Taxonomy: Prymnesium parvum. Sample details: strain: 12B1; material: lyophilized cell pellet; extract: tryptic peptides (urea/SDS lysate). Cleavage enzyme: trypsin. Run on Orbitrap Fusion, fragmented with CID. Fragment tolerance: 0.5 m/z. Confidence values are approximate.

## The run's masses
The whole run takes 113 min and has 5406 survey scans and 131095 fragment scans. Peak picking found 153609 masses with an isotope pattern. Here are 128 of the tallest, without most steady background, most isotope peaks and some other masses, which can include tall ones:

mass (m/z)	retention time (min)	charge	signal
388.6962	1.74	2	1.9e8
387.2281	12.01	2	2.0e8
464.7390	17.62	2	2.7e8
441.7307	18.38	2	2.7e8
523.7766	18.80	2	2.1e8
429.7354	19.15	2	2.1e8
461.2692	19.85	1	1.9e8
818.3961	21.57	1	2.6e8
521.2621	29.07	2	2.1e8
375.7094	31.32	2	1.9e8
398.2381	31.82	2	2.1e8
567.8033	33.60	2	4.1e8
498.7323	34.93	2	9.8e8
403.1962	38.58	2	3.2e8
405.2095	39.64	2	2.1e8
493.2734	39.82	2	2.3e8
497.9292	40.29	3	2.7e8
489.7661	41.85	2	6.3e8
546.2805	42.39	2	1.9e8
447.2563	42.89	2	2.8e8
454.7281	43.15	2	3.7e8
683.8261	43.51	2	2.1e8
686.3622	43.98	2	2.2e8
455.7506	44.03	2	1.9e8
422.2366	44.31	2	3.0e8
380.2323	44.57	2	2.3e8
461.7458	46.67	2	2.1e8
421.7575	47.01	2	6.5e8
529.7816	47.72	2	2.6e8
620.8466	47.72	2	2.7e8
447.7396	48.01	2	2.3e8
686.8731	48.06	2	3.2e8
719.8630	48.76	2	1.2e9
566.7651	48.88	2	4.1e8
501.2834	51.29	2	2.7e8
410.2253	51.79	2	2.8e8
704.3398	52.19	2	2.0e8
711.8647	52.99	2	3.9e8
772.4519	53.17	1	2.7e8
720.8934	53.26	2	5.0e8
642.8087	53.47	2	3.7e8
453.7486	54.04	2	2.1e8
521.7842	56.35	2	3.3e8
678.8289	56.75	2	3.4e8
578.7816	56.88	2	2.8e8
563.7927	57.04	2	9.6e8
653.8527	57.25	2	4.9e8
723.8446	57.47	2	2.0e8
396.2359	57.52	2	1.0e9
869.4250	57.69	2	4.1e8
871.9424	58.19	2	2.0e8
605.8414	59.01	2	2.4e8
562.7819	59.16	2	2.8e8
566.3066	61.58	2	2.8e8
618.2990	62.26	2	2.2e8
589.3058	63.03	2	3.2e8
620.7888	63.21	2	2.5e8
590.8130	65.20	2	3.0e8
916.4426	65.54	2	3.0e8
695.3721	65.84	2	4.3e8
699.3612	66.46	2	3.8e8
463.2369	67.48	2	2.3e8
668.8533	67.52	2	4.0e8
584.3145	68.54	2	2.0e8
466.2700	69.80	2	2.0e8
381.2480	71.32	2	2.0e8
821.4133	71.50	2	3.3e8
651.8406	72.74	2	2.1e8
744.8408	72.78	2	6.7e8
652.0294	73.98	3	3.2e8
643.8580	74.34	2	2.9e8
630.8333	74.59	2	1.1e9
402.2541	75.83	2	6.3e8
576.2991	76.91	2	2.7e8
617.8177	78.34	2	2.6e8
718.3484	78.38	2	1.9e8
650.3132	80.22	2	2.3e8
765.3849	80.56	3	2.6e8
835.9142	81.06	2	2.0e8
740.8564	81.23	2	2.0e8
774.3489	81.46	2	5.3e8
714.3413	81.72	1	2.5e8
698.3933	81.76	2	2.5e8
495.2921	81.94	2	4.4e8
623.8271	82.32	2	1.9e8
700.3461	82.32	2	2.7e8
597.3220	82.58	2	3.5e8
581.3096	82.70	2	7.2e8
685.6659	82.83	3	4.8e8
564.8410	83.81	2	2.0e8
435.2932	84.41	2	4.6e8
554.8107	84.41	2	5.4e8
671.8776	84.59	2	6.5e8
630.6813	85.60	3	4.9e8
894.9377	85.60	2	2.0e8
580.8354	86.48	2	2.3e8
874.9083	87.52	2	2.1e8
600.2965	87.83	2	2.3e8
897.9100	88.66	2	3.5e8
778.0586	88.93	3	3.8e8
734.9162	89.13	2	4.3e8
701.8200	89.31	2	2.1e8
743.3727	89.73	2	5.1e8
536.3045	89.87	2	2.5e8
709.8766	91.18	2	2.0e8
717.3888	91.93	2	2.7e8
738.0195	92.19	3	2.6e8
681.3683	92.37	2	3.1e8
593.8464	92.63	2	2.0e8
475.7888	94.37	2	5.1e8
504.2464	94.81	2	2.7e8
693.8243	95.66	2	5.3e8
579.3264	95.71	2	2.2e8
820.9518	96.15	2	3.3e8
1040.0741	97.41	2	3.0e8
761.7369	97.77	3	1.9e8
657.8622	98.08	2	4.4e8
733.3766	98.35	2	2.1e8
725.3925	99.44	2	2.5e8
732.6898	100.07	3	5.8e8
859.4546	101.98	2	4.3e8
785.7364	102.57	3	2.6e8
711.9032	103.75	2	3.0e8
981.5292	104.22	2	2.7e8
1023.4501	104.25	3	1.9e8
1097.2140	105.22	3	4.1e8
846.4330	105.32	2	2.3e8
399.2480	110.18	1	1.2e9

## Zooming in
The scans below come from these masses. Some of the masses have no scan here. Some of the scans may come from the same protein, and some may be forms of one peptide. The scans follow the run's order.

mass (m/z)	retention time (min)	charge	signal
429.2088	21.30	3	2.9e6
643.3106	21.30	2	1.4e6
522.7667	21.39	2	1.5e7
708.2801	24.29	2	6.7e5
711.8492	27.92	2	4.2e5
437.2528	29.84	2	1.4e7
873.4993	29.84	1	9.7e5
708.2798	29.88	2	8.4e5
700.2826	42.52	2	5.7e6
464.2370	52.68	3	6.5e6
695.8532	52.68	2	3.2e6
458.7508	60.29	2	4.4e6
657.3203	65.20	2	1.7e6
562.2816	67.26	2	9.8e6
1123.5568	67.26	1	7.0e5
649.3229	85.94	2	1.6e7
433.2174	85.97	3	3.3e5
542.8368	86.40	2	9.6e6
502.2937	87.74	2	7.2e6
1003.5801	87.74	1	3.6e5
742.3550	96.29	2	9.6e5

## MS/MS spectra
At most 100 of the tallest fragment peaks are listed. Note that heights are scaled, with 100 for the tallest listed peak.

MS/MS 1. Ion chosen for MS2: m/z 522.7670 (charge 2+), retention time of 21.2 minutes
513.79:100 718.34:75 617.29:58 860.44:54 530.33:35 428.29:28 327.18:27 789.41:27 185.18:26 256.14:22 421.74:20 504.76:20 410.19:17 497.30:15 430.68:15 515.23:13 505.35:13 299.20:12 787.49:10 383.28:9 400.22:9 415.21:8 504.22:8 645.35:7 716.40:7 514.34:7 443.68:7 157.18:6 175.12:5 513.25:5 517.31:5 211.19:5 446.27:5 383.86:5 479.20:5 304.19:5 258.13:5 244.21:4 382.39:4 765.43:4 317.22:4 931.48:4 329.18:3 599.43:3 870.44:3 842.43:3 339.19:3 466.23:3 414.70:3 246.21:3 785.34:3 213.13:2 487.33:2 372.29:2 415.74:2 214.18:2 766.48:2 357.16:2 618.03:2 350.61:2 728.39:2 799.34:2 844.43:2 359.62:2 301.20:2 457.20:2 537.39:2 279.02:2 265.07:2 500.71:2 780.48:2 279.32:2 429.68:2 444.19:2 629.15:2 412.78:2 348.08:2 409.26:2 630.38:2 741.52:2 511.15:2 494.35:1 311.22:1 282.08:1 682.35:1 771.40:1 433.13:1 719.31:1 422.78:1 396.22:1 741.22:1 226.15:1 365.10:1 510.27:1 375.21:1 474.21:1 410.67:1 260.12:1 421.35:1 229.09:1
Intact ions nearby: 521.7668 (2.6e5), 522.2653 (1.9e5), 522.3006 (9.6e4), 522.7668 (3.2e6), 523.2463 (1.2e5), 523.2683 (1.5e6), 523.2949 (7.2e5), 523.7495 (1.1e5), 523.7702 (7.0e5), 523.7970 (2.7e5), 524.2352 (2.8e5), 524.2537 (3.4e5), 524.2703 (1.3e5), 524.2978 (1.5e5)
Best hit: LAAATSPEER 99%
Source protein: ABC transporter domain-containing protein (AB1Y20_005877, A0AB34J0P1)
Fragment ions: 175.12 y1 | 304.19 y2 | 530.33 y4 | 617.29 y5 | 718.34 y6 | 789.41 y7 | 860.44 y8 | 430.68 y8²⁺ | 931.48 y9 | 466.23 y9²⁺ | 185.18 b2 | 256.14 b3 | 327.18 b4 | 428.29 b5 | 515.23 b6 | 870.44 b9 | 415.21 y3-H2O | 513.25 y4-NH3 | 421.74 y8-H2O²⁺ | 410.19 b5-H2O | 497.30 b6-H2O | 299.20 a4 | 487.33 a6 | 513.79 parent-H2O²⁺ | 719.31 y6 iso1

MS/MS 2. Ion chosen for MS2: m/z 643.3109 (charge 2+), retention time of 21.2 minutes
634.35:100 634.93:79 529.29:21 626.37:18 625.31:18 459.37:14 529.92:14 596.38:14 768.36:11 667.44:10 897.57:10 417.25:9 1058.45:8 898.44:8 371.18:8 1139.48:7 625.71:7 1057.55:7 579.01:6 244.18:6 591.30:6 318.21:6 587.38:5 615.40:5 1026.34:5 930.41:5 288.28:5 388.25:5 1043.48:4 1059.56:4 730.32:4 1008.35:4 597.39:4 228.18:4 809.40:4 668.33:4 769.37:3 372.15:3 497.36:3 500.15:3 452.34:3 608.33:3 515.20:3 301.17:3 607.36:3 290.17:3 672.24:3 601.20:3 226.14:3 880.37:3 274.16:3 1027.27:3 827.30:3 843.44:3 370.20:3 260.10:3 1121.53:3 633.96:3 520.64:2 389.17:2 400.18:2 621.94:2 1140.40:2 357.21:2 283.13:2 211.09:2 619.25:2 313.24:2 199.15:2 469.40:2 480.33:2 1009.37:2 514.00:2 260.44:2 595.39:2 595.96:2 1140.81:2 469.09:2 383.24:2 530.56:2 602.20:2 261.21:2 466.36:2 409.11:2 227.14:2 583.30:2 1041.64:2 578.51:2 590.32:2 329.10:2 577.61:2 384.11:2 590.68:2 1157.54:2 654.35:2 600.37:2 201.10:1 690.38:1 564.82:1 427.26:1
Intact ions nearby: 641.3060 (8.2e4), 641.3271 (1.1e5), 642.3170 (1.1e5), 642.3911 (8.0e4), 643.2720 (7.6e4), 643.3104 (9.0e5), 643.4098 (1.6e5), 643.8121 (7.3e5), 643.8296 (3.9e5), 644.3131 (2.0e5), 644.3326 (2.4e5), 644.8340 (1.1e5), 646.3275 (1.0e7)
Best hit: EVC[Carbamidomethyl]ETAHAQLK 99%
Source protein: ABC transporter domain-containing protein (AB1Y20_005877, A0AB34J0P1)
Fragment ions: 388.25 y3 | 459.37 y4 | 596.38 y5 | 667.44 y6 | 768.36 y7 | 897.57 y8 | 1057.55 y9 | 529.29 y9²⁺ | 619.25 b5 | 827.30 b7 | 898.44 b8 | 1139.48 b10 | 211.09 b2-H2O | 371.18 b3-H2O | 500.15 b4-H2O | 601.20 b5-H2O | 672.24 b6-H2O | 809.40 b7-H2O | 880.37 b8-H2O | 1121.53 b10-H2O | 591.30 a5 | 634.35 parent-H2O²⁺ | 597.39 y5 iso1 | 668.33 y6 iso1 | 769.37 y7 iso1 | 1140.40 b10 iso1

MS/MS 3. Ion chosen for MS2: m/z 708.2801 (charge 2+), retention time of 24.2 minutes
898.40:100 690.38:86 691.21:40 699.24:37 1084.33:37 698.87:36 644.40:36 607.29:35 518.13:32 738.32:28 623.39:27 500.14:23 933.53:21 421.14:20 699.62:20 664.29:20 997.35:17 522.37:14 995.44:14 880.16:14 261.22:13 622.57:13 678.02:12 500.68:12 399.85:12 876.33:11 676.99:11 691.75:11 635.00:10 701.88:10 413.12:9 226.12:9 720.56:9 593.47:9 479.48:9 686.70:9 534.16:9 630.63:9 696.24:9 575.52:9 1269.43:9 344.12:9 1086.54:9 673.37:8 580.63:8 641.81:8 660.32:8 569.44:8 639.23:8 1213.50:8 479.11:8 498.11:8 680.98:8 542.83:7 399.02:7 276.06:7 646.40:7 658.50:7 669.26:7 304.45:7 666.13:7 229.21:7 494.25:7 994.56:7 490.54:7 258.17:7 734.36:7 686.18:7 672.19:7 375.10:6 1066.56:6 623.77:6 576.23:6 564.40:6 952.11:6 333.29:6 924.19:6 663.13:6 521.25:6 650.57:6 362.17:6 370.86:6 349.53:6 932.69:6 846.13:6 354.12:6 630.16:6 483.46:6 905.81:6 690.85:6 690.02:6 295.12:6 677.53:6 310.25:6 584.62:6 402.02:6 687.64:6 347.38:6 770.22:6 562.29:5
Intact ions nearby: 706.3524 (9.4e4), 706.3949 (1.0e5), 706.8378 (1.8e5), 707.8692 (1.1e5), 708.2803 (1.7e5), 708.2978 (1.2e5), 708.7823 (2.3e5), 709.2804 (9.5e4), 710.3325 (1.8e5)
Best hit: AMESVC[Carbamidomethyl]DTM[Oxidation]NNK 99%
Source protein: ABC transporter domain-containing protein (AB1Y20_005877, A0AB34J0P1)
Fragment ions: 261.22 y2 | 375.10 y3 | 522.37 y4 | 623.39 y5 | 738.32 y6 | 898.40 y7 | 997.35 y8 | 1084.33 y9 | 1213.50 y10 | 607.29 y10²⁺ | 518.13 b5 | 1269.43 b11 | 1066.56 y9-H2O | 500.14 b5-H2O | 660.32 b6-H2O | 876.33 b8-H2O | 699.24 parent-H2O²⁺

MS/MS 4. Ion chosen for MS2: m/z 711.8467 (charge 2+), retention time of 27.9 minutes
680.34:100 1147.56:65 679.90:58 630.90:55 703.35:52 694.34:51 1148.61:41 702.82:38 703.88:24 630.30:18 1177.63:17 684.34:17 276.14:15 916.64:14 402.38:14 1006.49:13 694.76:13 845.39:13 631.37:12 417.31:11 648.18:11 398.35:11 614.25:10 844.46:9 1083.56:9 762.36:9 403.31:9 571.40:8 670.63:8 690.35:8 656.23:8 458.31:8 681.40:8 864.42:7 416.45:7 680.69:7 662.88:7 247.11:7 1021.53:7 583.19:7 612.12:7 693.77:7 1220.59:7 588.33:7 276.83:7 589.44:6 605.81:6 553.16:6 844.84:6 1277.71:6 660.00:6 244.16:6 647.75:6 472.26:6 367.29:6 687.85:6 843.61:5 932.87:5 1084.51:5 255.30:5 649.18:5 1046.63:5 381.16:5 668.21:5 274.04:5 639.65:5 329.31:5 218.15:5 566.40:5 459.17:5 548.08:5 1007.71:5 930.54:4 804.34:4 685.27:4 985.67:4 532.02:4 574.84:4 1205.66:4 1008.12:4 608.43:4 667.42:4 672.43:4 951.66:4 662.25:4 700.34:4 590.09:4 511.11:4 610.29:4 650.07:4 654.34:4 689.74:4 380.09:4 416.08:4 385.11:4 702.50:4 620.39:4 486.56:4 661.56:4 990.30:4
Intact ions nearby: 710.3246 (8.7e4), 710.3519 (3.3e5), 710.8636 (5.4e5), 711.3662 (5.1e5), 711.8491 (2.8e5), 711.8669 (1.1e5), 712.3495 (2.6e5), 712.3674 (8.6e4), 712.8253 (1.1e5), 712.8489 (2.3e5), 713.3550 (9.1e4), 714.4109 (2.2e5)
Best hit: M[Oxidation]KPVSM[Oxidation]EADALAK 90%
Source protein: ABC transporter domain-containing protein (AB1Y20_005877, A0AB34J0P1)
Fragment ions: 218.15 y2 | 402.38 y4 | 588.33 y6 | 864.42 y8 | 1147.56 y11 | 276.14 b2 | 472.26 b4 | 1021.53 b9 | 1205.66 b11 | 571.40 y6-NH3 | 700.34 y7-NH3 | 1177.63 a11 | 702.82 parent-H2O²⁺ | 1148.61 y11 iso1

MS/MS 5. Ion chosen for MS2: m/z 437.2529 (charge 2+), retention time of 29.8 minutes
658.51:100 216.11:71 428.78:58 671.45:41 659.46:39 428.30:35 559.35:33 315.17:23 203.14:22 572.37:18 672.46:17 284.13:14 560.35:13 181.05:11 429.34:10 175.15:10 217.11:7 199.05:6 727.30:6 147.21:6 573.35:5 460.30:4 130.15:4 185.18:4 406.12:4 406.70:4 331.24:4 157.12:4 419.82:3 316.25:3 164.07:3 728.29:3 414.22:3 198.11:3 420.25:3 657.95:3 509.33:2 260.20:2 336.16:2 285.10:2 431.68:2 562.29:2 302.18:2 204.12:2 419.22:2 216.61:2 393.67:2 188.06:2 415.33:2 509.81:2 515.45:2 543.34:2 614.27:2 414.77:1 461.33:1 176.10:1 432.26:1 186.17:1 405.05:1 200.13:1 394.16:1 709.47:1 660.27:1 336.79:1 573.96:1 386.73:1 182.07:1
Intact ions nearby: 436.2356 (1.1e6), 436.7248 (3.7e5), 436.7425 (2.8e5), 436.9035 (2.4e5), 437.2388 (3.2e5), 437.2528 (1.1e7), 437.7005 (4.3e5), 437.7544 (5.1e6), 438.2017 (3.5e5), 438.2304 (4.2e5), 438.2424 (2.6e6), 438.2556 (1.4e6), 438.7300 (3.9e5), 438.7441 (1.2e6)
Best hit: SQVVEAIK 99%
Source protein: ABC transporter domain-containing protein (AB1Y20_005877, A0AB34J0P1)
Fragment ions: 147.21 y1 | 260.20 y2 | 331.24 y3 | 460.30 y4 | 559.35 y5 | 658.51 y6 | 216.11 b2 | 315.17 b3 | 414.22 b4 | 727.30 b7 | 130.15 y1-NH3 | 198.11 b2-H2O | 199.05 b2-NH3 | 428.30 parent-H2O²⁺ | 461.33 y4 iso1 | 560.35 y5 iso1 | 659.46 y6 iso1 | 728.29 b7 iso1

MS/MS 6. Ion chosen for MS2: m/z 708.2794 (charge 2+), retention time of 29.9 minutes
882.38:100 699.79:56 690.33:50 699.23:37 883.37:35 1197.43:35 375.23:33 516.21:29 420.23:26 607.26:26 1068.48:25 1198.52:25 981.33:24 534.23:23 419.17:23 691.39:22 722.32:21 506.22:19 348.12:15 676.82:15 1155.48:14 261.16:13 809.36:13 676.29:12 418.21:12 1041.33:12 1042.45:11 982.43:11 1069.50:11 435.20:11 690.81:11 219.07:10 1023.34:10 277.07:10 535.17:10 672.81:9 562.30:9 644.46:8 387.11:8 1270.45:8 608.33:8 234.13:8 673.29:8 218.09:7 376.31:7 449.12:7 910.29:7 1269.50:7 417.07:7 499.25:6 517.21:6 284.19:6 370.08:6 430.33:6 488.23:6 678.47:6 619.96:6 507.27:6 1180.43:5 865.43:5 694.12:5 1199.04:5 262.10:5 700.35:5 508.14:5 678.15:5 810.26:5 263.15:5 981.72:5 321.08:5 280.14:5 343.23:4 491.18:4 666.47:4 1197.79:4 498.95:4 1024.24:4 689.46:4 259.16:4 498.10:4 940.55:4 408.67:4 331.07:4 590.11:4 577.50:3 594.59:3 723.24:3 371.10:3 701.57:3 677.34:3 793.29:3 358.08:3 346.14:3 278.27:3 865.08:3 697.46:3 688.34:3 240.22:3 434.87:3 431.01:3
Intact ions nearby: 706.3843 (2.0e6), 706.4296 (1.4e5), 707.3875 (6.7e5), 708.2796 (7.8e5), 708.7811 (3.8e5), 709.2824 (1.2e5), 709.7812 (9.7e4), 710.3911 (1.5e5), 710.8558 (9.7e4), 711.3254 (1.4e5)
Same precursor as scan 3, but 6 min later. A modification may sit on another residue here, which would move the fragments between the two sites. Shared peaks include scan 3's b11, y2 and y3.
Best hit: AM[Oxidation]ESVC[Carbamidomethyl]DTMNNK 99%
Source protein: ABC transporter domain-containing protein (AB1Y20_005877, A0AB34J0P1)
Fragment ions: 261.16 y2 | 375.23 y3 | 506.22 y4 | 607.26 y5 | 722.32 y6 | 882.38 y7 | 981.33 y8 | 491.18 y8²⁺ | 1068.48 y9 | 1197.43 y10 | 672.81 y11²⁺ | 219.07 b2 | 348.12 b3 | 435.20 b4 | 534.23 b5 | 809.36 b7 | 910.29 b8 | 1041.33 b9 | 1155.48 b10 | 1269.50 b11 | 488.23 y4-H2O | 1180.43 y10-NH3 | 417.07 b4-H2O | 516.21 b5-H2O | 676.29 b6-H2O | 1023.34 b9-H2O | 699.23 parent-H2O²⁺ | 376.31 y3 iso1 | 507.27 y4 iso1 | 535.17 b5 iso1 | 608.33 y5 iso1 | 723.24 y6 iso1 | 810.26 b7 iso1 | 883.37 y7 iso1 | 1024.24 b9-H2O iso1 | 1069.50 y9 iso1

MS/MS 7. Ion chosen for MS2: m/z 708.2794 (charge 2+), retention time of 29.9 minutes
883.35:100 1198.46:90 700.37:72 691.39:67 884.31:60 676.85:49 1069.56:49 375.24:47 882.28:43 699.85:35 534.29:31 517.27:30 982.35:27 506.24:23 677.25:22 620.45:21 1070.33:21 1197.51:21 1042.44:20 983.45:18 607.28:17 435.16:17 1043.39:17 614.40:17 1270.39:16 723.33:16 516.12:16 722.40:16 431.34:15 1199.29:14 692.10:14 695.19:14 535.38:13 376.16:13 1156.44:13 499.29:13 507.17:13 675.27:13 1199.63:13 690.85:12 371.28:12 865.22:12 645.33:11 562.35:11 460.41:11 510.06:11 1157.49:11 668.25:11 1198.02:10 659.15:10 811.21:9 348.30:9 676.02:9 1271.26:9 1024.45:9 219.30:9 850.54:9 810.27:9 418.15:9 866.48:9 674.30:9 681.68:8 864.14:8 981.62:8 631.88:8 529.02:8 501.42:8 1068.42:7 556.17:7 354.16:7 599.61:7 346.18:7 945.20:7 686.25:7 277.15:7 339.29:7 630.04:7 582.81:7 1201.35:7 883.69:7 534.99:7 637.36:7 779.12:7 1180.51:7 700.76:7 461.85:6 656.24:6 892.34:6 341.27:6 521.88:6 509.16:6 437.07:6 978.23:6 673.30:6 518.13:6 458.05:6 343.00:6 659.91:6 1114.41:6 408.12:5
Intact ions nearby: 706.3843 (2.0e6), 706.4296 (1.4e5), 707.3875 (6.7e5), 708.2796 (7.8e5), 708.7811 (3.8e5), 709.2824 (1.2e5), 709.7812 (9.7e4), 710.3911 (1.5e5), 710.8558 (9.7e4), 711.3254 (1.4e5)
The same precursor as scan 6 and at about the same time. Recurring here: scan 6's b5, y3, y4, y5, y6, y7, y9 and y10.
Best hit: AM[Oxidation]ESVC[Carbamidomethyl]DTMNNK 99%
Source protein: ABC transporter domain-containing protein (AB1Y20_005877, A0AB34J0P1)
Fragment ions: 375.24 y3 | 506.24 y4 | 607.28 y5 | 722.40 y6 | 882.28 y7 | 1068.42 y9 | 1197.51 y10 | 435.16 b4 | 534.29 b5 | 1180.51 y10-NH3 | 892.34 b8-H2O | 376.16 y3 iso1

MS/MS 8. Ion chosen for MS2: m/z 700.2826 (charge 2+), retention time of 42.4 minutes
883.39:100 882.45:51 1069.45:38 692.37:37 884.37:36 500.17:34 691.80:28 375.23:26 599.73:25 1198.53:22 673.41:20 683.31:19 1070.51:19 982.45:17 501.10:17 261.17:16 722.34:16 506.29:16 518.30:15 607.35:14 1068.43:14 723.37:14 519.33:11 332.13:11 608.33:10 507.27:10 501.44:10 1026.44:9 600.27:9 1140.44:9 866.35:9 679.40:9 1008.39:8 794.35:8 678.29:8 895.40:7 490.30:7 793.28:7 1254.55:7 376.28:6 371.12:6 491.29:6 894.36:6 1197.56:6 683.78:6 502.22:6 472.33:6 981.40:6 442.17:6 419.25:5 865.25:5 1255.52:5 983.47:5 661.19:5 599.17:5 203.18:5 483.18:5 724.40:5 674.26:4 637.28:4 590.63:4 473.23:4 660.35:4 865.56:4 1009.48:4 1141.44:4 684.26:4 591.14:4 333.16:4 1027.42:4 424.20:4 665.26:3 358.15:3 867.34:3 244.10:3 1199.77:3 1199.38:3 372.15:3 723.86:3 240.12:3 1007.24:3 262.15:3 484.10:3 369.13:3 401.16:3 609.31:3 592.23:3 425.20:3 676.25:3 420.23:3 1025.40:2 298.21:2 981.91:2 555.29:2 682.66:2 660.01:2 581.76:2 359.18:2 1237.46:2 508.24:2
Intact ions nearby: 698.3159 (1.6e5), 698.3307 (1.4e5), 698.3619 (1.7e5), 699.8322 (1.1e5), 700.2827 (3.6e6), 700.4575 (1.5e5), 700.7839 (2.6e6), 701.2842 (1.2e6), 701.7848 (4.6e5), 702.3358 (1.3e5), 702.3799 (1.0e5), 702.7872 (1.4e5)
Against scan 6, this peptide measures about 15.99 Da lighter. Recurring here: that scan's y3, y4, y5, y6, y7, y8, y9 and y10. Moved by the same mass: scan 6's b2 to 203.18, b3 to 332.13, b4 to 419.25, b5 to 518.30, b7 to 793.28.
Best hit: AMESVC[Carbamidomethyl]DTMNNK 99%
Source protein: ABC transporter domain-containing protein (AB1Y20_005877, A0AB34J0P1)
Fragment ions: 261.17 y2 | 375.23 y3 | 506.29 y4 | 607.35 y5 | 722.34 y6 | 882.45 y7 | 981.40 y8 | 1068.43 y9 | 1197.56 y10 | 599.73 y10²⁺ | 203.18 b2 | 332.13 b3 | 419.25 b4 | 518.30 b5 | 678.29 b6 | 793.28 b7 | 894.36 b8 | 1025.40 b9 | 401.16 b4-H2O | 500.17 b5-H2O | 660.35 b6-H2O | 490.30 a5 | 866.35 a8 | 376.28 y3 iso1

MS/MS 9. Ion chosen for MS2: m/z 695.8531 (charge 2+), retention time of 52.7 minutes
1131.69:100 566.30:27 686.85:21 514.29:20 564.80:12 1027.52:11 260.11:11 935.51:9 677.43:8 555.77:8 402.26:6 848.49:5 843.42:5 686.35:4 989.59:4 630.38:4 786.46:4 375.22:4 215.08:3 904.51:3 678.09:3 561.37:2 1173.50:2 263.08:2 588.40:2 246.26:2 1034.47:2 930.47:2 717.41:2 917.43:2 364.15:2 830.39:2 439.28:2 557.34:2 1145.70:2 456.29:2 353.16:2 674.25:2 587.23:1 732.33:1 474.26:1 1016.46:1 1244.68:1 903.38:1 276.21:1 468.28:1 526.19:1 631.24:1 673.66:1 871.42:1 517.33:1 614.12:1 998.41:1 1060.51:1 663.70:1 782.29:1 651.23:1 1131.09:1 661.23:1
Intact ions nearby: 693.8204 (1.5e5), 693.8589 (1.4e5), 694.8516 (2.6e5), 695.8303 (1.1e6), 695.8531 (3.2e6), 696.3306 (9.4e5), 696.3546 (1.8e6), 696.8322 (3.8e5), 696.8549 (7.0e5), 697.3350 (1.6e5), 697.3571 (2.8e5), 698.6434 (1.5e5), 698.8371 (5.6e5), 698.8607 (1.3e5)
Compared with scan 4, the neutral mass is about 31.99 Da lighter. Shared peaks include scan 4's y4 and y6. Moved by the same mass: that scan's b9 to 989.59, b11 to 1173.50.
Best hit: MKPVSMEADALAK 99%
Source protein: ABC transporter domain-containing protein (AB1Y20_005877, A0AB34J0P1)
Fragment ions: 402.26 y4 | 588.40 y6 | 848.49 y8 | 935.51 y9 | 1034.47 y10 | 1131.69 y11 | 566.30 y11²⁺ | 630.38 y12²⁺ | 260.11 b2 | 989.59 b9 | 1173.50 b11 | 786.46 b7-NH3 | 686.85 parent-H2O²⁺

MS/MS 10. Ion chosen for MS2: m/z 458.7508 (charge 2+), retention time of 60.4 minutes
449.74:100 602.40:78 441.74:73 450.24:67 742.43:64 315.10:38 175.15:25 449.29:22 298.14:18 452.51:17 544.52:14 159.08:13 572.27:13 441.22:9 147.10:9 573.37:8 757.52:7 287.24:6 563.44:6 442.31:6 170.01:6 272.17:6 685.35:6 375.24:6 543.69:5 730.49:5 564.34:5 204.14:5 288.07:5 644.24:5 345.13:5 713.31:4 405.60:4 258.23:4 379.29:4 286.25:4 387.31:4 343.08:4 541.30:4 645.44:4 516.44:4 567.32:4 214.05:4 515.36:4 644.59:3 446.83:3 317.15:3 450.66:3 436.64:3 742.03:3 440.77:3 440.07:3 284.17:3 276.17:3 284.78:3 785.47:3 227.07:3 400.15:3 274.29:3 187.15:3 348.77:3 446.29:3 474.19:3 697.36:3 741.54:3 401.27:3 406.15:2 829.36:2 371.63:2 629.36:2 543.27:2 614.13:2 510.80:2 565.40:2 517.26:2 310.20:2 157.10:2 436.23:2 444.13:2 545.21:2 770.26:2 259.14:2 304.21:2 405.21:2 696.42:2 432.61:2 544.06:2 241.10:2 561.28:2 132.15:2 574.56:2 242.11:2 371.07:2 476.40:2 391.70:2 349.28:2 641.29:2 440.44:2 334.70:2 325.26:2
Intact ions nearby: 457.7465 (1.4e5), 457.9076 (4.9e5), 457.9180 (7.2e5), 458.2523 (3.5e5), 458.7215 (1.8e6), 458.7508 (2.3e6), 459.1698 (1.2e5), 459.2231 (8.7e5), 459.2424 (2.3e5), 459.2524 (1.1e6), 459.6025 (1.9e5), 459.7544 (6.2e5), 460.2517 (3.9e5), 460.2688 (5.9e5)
Best hit: WQSNLLR 95%
Source protein: ABC transporter domain-containing protein (AB1Y20_005877, A0AB34J0P1)
Fragment ions: 175.15 y1 | 515.36 y4 | 602.40 y5 | 730.49 y6 | 315.10 b2 | 629.36 b5 | 742.43 b6 | 298.14 b2-NH3 | 287.24 a2 | 449.74 parent-H2O²⁺

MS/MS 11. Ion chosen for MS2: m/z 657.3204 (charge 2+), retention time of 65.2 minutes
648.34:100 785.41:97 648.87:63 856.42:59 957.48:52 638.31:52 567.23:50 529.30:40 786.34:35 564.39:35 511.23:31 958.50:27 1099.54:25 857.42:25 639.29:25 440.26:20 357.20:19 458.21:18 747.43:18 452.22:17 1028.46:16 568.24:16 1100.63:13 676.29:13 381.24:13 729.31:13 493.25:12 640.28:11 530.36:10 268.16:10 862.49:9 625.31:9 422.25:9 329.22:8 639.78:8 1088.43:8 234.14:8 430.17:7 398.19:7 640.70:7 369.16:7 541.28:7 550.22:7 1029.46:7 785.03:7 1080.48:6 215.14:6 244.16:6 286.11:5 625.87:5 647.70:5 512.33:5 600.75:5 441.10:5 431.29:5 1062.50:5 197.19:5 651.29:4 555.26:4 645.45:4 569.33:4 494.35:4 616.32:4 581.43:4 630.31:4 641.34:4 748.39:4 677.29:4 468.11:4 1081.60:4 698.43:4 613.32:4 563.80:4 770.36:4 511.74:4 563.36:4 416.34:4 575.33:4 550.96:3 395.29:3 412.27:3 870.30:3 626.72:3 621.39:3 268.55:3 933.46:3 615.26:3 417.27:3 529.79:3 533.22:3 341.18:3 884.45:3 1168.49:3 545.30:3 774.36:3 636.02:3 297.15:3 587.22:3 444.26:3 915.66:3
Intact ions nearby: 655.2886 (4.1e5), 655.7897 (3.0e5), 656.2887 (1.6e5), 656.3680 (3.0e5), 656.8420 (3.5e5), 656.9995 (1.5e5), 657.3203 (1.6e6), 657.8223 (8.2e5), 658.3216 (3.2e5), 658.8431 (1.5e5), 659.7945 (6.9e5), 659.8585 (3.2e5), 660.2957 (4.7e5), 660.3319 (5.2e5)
Best hit: LTAATAFADAM[Oxidation]SK 99%
Source protein: ABC transporter domain-containing protein (AB1Y20_005877, A0AB34J0P1)
Fragment ions: 234.14 y2 | 381.24 y3 | 452.22 y4 | 567.23 y5 | 638.31 y6 | 785.41 y7 | 856.42 y8 | 957.48 y9 | 1028.46 y10 | 1099.54 y11 | 215.14 b2 | 286.11 b3 | 357.20 b4 | 458.21 b5 | 529.30 b6 | 676.29 b7 | 747.43 b8 | 862.49 b9 | 933.46 b10 | 1080.48 b11 | 197.19 b2-H2O | 268.16 b3-H2O | 440.26 b5-H2O | 511.23 b6-H2O | 729.31 b8-H2O | 1062.50 b11-H2O | 329.22 a4 | 648.34 parent-H2O²⁺ | 441.10 b5-H2O iso1 | 568.24 y5 iso1 | 639.29 y6 iso1 | 677.29 b7 iso1 | 748.39 b8 iso1 | 786.34 y7 iso1 | 857.42 y8 iso1 | 958.50 y9 iso1 | 1029.46 y10 iso1 | 1100.63 y11 iso1

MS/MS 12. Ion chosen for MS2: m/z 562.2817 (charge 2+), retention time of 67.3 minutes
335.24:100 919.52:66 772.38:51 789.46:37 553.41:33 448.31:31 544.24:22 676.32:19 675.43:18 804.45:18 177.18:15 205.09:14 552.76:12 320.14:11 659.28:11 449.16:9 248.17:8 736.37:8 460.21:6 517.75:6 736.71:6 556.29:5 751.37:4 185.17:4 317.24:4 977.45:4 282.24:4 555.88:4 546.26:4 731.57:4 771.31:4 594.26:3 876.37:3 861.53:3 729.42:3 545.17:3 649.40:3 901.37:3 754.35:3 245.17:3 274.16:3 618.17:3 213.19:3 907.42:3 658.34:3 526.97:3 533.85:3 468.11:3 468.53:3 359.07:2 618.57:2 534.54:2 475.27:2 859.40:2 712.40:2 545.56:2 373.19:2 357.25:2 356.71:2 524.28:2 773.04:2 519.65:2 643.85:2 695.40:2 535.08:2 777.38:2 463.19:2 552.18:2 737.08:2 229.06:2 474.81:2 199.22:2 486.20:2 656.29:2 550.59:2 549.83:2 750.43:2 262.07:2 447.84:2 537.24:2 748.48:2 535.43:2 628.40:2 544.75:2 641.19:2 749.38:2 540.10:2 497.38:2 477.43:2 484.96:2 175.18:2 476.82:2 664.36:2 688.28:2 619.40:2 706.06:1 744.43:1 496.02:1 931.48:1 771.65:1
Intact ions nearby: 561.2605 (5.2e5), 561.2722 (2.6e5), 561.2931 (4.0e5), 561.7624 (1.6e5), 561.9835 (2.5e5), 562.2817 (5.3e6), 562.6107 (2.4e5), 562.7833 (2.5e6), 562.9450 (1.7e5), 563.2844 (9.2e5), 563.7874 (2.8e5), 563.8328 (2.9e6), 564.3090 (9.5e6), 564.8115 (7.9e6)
Best hit: GFDENLISTK 99%
Source protein: ABC transporter domain-containing protein (AB1Y20_005877, A0AB34J0P1)
Fragment ions: 248.17 y2 | 335.24 y3 | 448.31 y4 | 675.43 y6 | 804.45 y7 | 919.52 y8 | 205.09 b2 | 320.14 b3 | 449.16 b4 | 676.32 b6 | 789.46 b7 | 876.37 b8 | 977.45 b9 | 317.24 y3-H2O | 546.26 b5-NH3 | 659.28 b6-NH3 | 771.31 b7-H2O | 772.38 b7-NH3 | 859.40 b8-NH3 | 177.18 a2 | 553.41 parent-H2O²⁺

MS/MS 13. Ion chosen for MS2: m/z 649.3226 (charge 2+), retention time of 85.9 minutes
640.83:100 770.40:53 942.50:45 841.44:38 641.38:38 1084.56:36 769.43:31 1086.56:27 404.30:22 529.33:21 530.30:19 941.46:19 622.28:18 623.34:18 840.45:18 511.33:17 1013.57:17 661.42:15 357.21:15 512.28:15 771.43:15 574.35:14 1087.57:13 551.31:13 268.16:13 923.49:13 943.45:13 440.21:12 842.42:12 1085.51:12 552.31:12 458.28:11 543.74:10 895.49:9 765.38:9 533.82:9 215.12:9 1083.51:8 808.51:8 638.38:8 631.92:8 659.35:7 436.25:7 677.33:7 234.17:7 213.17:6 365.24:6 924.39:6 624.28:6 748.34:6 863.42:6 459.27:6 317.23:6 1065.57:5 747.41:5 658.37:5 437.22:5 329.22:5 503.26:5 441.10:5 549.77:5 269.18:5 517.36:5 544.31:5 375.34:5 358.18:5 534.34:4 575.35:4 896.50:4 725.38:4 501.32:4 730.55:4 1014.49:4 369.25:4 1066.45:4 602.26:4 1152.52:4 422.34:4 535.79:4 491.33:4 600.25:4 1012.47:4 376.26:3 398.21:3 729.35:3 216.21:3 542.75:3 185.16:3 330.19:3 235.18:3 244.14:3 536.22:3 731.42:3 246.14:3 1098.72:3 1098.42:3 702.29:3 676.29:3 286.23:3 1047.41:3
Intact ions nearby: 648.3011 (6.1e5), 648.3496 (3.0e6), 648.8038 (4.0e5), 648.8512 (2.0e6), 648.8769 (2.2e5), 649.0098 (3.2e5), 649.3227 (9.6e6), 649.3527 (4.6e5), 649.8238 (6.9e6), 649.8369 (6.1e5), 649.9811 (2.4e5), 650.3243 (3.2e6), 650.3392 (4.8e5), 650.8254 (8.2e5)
Compared with scan 11, the neutral mass is about 16.00 Da lighter. Shared peaks include that scan's b2, b3, b4, b5, b6, b8 and y2. Shifted by that mass: scan 11's y3 to 365.24, y4 to 436.25, y5 to 551.31, y6 to 622.28, y7 to 769.43.
Best hit: LTAATAFADAMSK 99%
Source protein: ABC transporter domain-containing protein (AB1Y20_005877, A0AB34J0P1)
Fragment ions: 234.17 y2 | 365.24 y3 | 436.25 y4 | 551.31 y5 | 622.28 y6 | 769.43 y7 | 840.45 y8 | 941.46 y9 | 1012.47 y10 | 1083.51 y11 | 215.12 b2 | 286.23 b3 | 357.21 b4 | 458.28 b5 | 529.33 b6 | 747.41 b8 | 923.49 y9-H2O | 1065.57 y11-H2O | 268.16 b3-H2O | 440.21 b5-H2O | 511.33 b6-H2O | 658.37 b7-H2O | 729.35 b8-H2O | 329.22 a4 | 501.32 a6 | 358.18 b4 iso1 | 441.10 b5-H2O iso1

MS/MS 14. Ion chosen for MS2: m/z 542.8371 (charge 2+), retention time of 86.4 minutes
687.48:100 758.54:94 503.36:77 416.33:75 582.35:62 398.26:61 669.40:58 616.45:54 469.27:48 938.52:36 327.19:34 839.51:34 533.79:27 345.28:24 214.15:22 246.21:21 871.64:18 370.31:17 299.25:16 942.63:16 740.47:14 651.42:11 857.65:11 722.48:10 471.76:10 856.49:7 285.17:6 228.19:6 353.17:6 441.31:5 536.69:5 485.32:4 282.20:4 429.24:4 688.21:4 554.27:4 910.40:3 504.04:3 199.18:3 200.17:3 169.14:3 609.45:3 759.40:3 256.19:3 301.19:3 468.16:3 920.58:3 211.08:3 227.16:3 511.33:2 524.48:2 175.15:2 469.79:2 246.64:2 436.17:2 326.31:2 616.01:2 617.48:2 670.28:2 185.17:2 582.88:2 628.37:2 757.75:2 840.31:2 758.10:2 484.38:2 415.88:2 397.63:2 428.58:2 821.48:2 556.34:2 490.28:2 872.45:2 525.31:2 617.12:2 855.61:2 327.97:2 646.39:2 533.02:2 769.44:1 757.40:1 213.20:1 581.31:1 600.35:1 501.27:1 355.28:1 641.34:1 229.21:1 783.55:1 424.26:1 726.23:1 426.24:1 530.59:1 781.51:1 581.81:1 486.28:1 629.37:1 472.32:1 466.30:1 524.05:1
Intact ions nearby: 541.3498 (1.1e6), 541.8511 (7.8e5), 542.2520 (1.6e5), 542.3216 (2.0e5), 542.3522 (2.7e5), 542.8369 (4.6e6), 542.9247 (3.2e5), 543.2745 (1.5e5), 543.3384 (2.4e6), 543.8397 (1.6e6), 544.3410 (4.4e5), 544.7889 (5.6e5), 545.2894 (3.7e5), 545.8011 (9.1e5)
Best hit: AAALAALSAVVK 99%
Source protein: ABC transporter domain-containing protein (AB1Y20_005877, A0AB34J0P1)
Fragment ions: 246.21 y2 | 345.28 y3 | 416.33 y4 | 503.36 y5 | 616.45 y6 | 687.48 y7 | 758.54 y8 | 871.64 y9 | 942.63 y10 | 471.76 y10²⁺ | 214.15 b3 | 327.19 b4 | 398.26 b5 | 469.27 b6 | 582.35 b7 | 669.40 b8 | 740.47 b9 | 839.51 b10 | 938.52 b11 | 228.19 y2-H2O | 485.32 y5-H2O | 651.42 b8-H2O | 722.48 b9-H2O | 920.58 b11-H2O | 299.25 a4 | 370.31 a5 | 441.31 a6 | 533.79 parent-H2O²⁺ | 670.28 b8 iso1 | 759.40 y8 iso1 | 872.45 y9 iso1

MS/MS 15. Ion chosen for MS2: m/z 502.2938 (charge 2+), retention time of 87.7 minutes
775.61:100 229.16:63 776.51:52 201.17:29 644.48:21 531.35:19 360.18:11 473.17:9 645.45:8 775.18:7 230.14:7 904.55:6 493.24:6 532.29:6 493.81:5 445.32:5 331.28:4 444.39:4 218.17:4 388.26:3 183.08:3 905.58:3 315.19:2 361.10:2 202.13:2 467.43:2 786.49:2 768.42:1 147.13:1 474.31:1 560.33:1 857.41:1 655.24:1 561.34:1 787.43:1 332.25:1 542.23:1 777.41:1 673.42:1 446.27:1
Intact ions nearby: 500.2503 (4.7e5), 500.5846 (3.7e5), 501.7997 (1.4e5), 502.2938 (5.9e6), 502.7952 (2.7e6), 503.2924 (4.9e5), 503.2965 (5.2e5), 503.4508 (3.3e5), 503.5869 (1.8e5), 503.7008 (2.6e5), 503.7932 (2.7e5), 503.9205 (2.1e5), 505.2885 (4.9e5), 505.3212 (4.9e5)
Best hit: VEMLSILAK 99%
Source protein: ABC transporter domain-containing protein (AB1Y20_005877, A0AB34J0P1)
Fragment ions: 147.13 y1 | 218.17 y2 | 331.28 y3 | 444.39 y4 | 531.35 y5 | 644.48 y6 | 775.61 y7 | 388.26 y7²⁺ | 904.55 y8 | 229.16 b2 | 360.18 b3 | 473.17 b4 | 560.33 b5 | 673.42 b6 | 786.49 b7 | 768.42 b7-H2O | 445.32 a4 | 201.17 a2 or y2-NH3 | 493.24 parent-H2O²⁺ | 361.10 b3 iso1 | 474.31 b4 iso1 | 776.51 y7 iso1 | 787.43 b7 iso1 | 905.58 y8 iso1

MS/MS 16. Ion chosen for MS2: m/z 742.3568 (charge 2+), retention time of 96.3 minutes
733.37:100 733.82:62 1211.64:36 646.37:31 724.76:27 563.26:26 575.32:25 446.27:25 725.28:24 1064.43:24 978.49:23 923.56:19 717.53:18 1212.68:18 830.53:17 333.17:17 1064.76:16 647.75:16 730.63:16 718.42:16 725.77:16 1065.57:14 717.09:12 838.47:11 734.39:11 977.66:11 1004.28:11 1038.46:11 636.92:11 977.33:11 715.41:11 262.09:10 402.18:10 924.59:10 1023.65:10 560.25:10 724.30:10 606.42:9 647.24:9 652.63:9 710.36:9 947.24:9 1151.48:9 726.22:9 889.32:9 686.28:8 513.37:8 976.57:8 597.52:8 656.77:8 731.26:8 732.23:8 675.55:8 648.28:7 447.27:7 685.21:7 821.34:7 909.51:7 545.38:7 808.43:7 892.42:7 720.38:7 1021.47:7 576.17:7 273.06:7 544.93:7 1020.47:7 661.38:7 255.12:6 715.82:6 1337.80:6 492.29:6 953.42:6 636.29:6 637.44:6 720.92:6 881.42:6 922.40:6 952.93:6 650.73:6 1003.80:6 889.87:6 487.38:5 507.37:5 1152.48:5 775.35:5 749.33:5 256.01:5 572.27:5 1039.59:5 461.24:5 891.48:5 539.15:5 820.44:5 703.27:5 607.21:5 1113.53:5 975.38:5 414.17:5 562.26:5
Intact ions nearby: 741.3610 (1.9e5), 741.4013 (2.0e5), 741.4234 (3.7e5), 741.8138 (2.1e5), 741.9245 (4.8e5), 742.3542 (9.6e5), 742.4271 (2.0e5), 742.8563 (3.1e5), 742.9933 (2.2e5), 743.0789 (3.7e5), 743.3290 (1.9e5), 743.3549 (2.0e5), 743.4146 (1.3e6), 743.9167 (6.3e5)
Best hit: NGTFSM[Oxidation]LAAELADK 99%
Source protein: ABC transporter domain-containing protein (AB1Y20_005877, A0AB34J0P1)
Fragment ions: 262.09 y2 | 333.17 y3 | 446.27 y4 | 575.32 y5 | 646.37 y6 | 717.53 y7 | 830.53 y8 | 977.66 y9 | 1064.43 y10 | 1211.64 y11 | 606.42 y11²⁺ | 273.06 b3 | 507.37 b5 | 838.47 b8 | 909.51 b9 | 1038.46 b10 | 1151.48 b11 | 255.12 b3-H2O | 402.18 b4-H2O | 636.29 b6-H2O | 749.33 b7-H2O | 820.44 b8-H2O | 821.34 b8-NH3 | 891.48 b9-H2O | 892.42 b9-NH3 | 1020.47 b10-H2O | 1021.47 b10-NH3 | 881.42 a9 | 733.37 parent-H2O²⁺ | 447.27 y4 iso1 | 576.17 y5 iso1 | 647.24 y6 iso1 | 1039.59 b10 iso1 | 1152.48 b11 iso1 | 1212.68 y11 iso1

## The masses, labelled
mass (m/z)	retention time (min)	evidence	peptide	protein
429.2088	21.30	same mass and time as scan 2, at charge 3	EVC[Carbamidomethyl]ETAHAQLK	ABC transporter domain-containing protein (A0AB34J0P1)
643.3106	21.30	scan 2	EVC[Carbamidomethyl]ETAHAQLK	ABC transporter domain-containing protein (A0AB34J0P1)
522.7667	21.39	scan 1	LAAATSPEER	ABC transporter domain-containing protein (A0AB34J0P1)
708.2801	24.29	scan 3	AMESVC[Carbamidomethyl]DTM[Oxidation]NNK	ABC transporter domain-containing protein (A0AB34J0P1)
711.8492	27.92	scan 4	M[Oxidation]KPVSM[Oxidation]EADALAK	ABC transporter domain-containing protein (A0AB34J0P1)
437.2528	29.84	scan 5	SQVVEAIK	ABC transporter domain-containing protein (A0AB34J0P1)
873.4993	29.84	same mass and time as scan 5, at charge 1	SQVVEAIK	ABC transporter domain-containing protein (A0AB34J0P1)
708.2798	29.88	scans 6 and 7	AM[Oxidation]ESVC[Carbamidomethyl]DTMNNK	ABC transporter domain-containing protein (A0AB34J0P1)
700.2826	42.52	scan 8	AMESVC[Carbamidomethyl]DTMNNK	ABC transporter domain-containing protein (A0AB34J0P1)
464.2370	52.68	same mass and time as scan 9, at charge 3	MKPVSMEADALAK	ABC transporter domain-containing protein (A0AB34J0P1)
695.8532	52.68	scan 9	MKPVSMEADALAK	ABC transporter domain-containing protein (A0AB34J0P1)
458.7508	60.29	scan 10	WQSNLLR	ABC transporter domain-containing protein (A0AB34J0P1)
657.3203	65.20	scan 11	LTAATAFADAM[Oxidation]SK	ABC transporter domain-containing protein (A0AB34J0P1)
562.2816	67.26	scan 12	GFDENLISTK	ABC transporter domain-containing protein (A0AB34J0P1)
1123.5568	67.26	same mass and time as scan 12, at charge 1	GFDENLISTK	ABC transporter domain-containing protein (A0AB34J0P1)
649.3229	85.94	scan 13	LTAATAFADAMSK	ABC transporter domain-containing protein (A0AB34J0P1)
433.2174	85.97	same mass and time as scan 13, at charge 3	LTAATAFADAMSK	ABC transporter domain-containing protein (A0AB34J0P1)
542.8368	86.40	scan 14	AAALAALSAVVK	ABC transporter domain-containing protein (A0AB34J0P1)
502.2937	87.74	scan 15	VEMLSILAK	ABC transporter domain-containing protein (A0AB34J0P1)
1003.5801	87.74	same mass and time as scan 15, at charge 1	VEMLSILAK	ABC transporter domain-containing protein (A0AB34J0P1)
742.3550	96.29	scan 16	NGTFSM[Oxidation]LAAELADK	ABC transporter domain-containing protein (A0AB34J0P1)

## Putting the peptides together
- Scans 1, 2, 3, 4, 5, 6, 7, 8, 9, 10, 11, 12, 13, 14, 15 and 16: 11 peptides of ABC transporter domain-containing protein (AB1Y20_005877, A0AB34J0P1). These scans cover residues 9-31, 40-53, 62-73, 98-110, 136-151, 186-197, 247-256, 301-311 and 326-333 of its 1047 residues.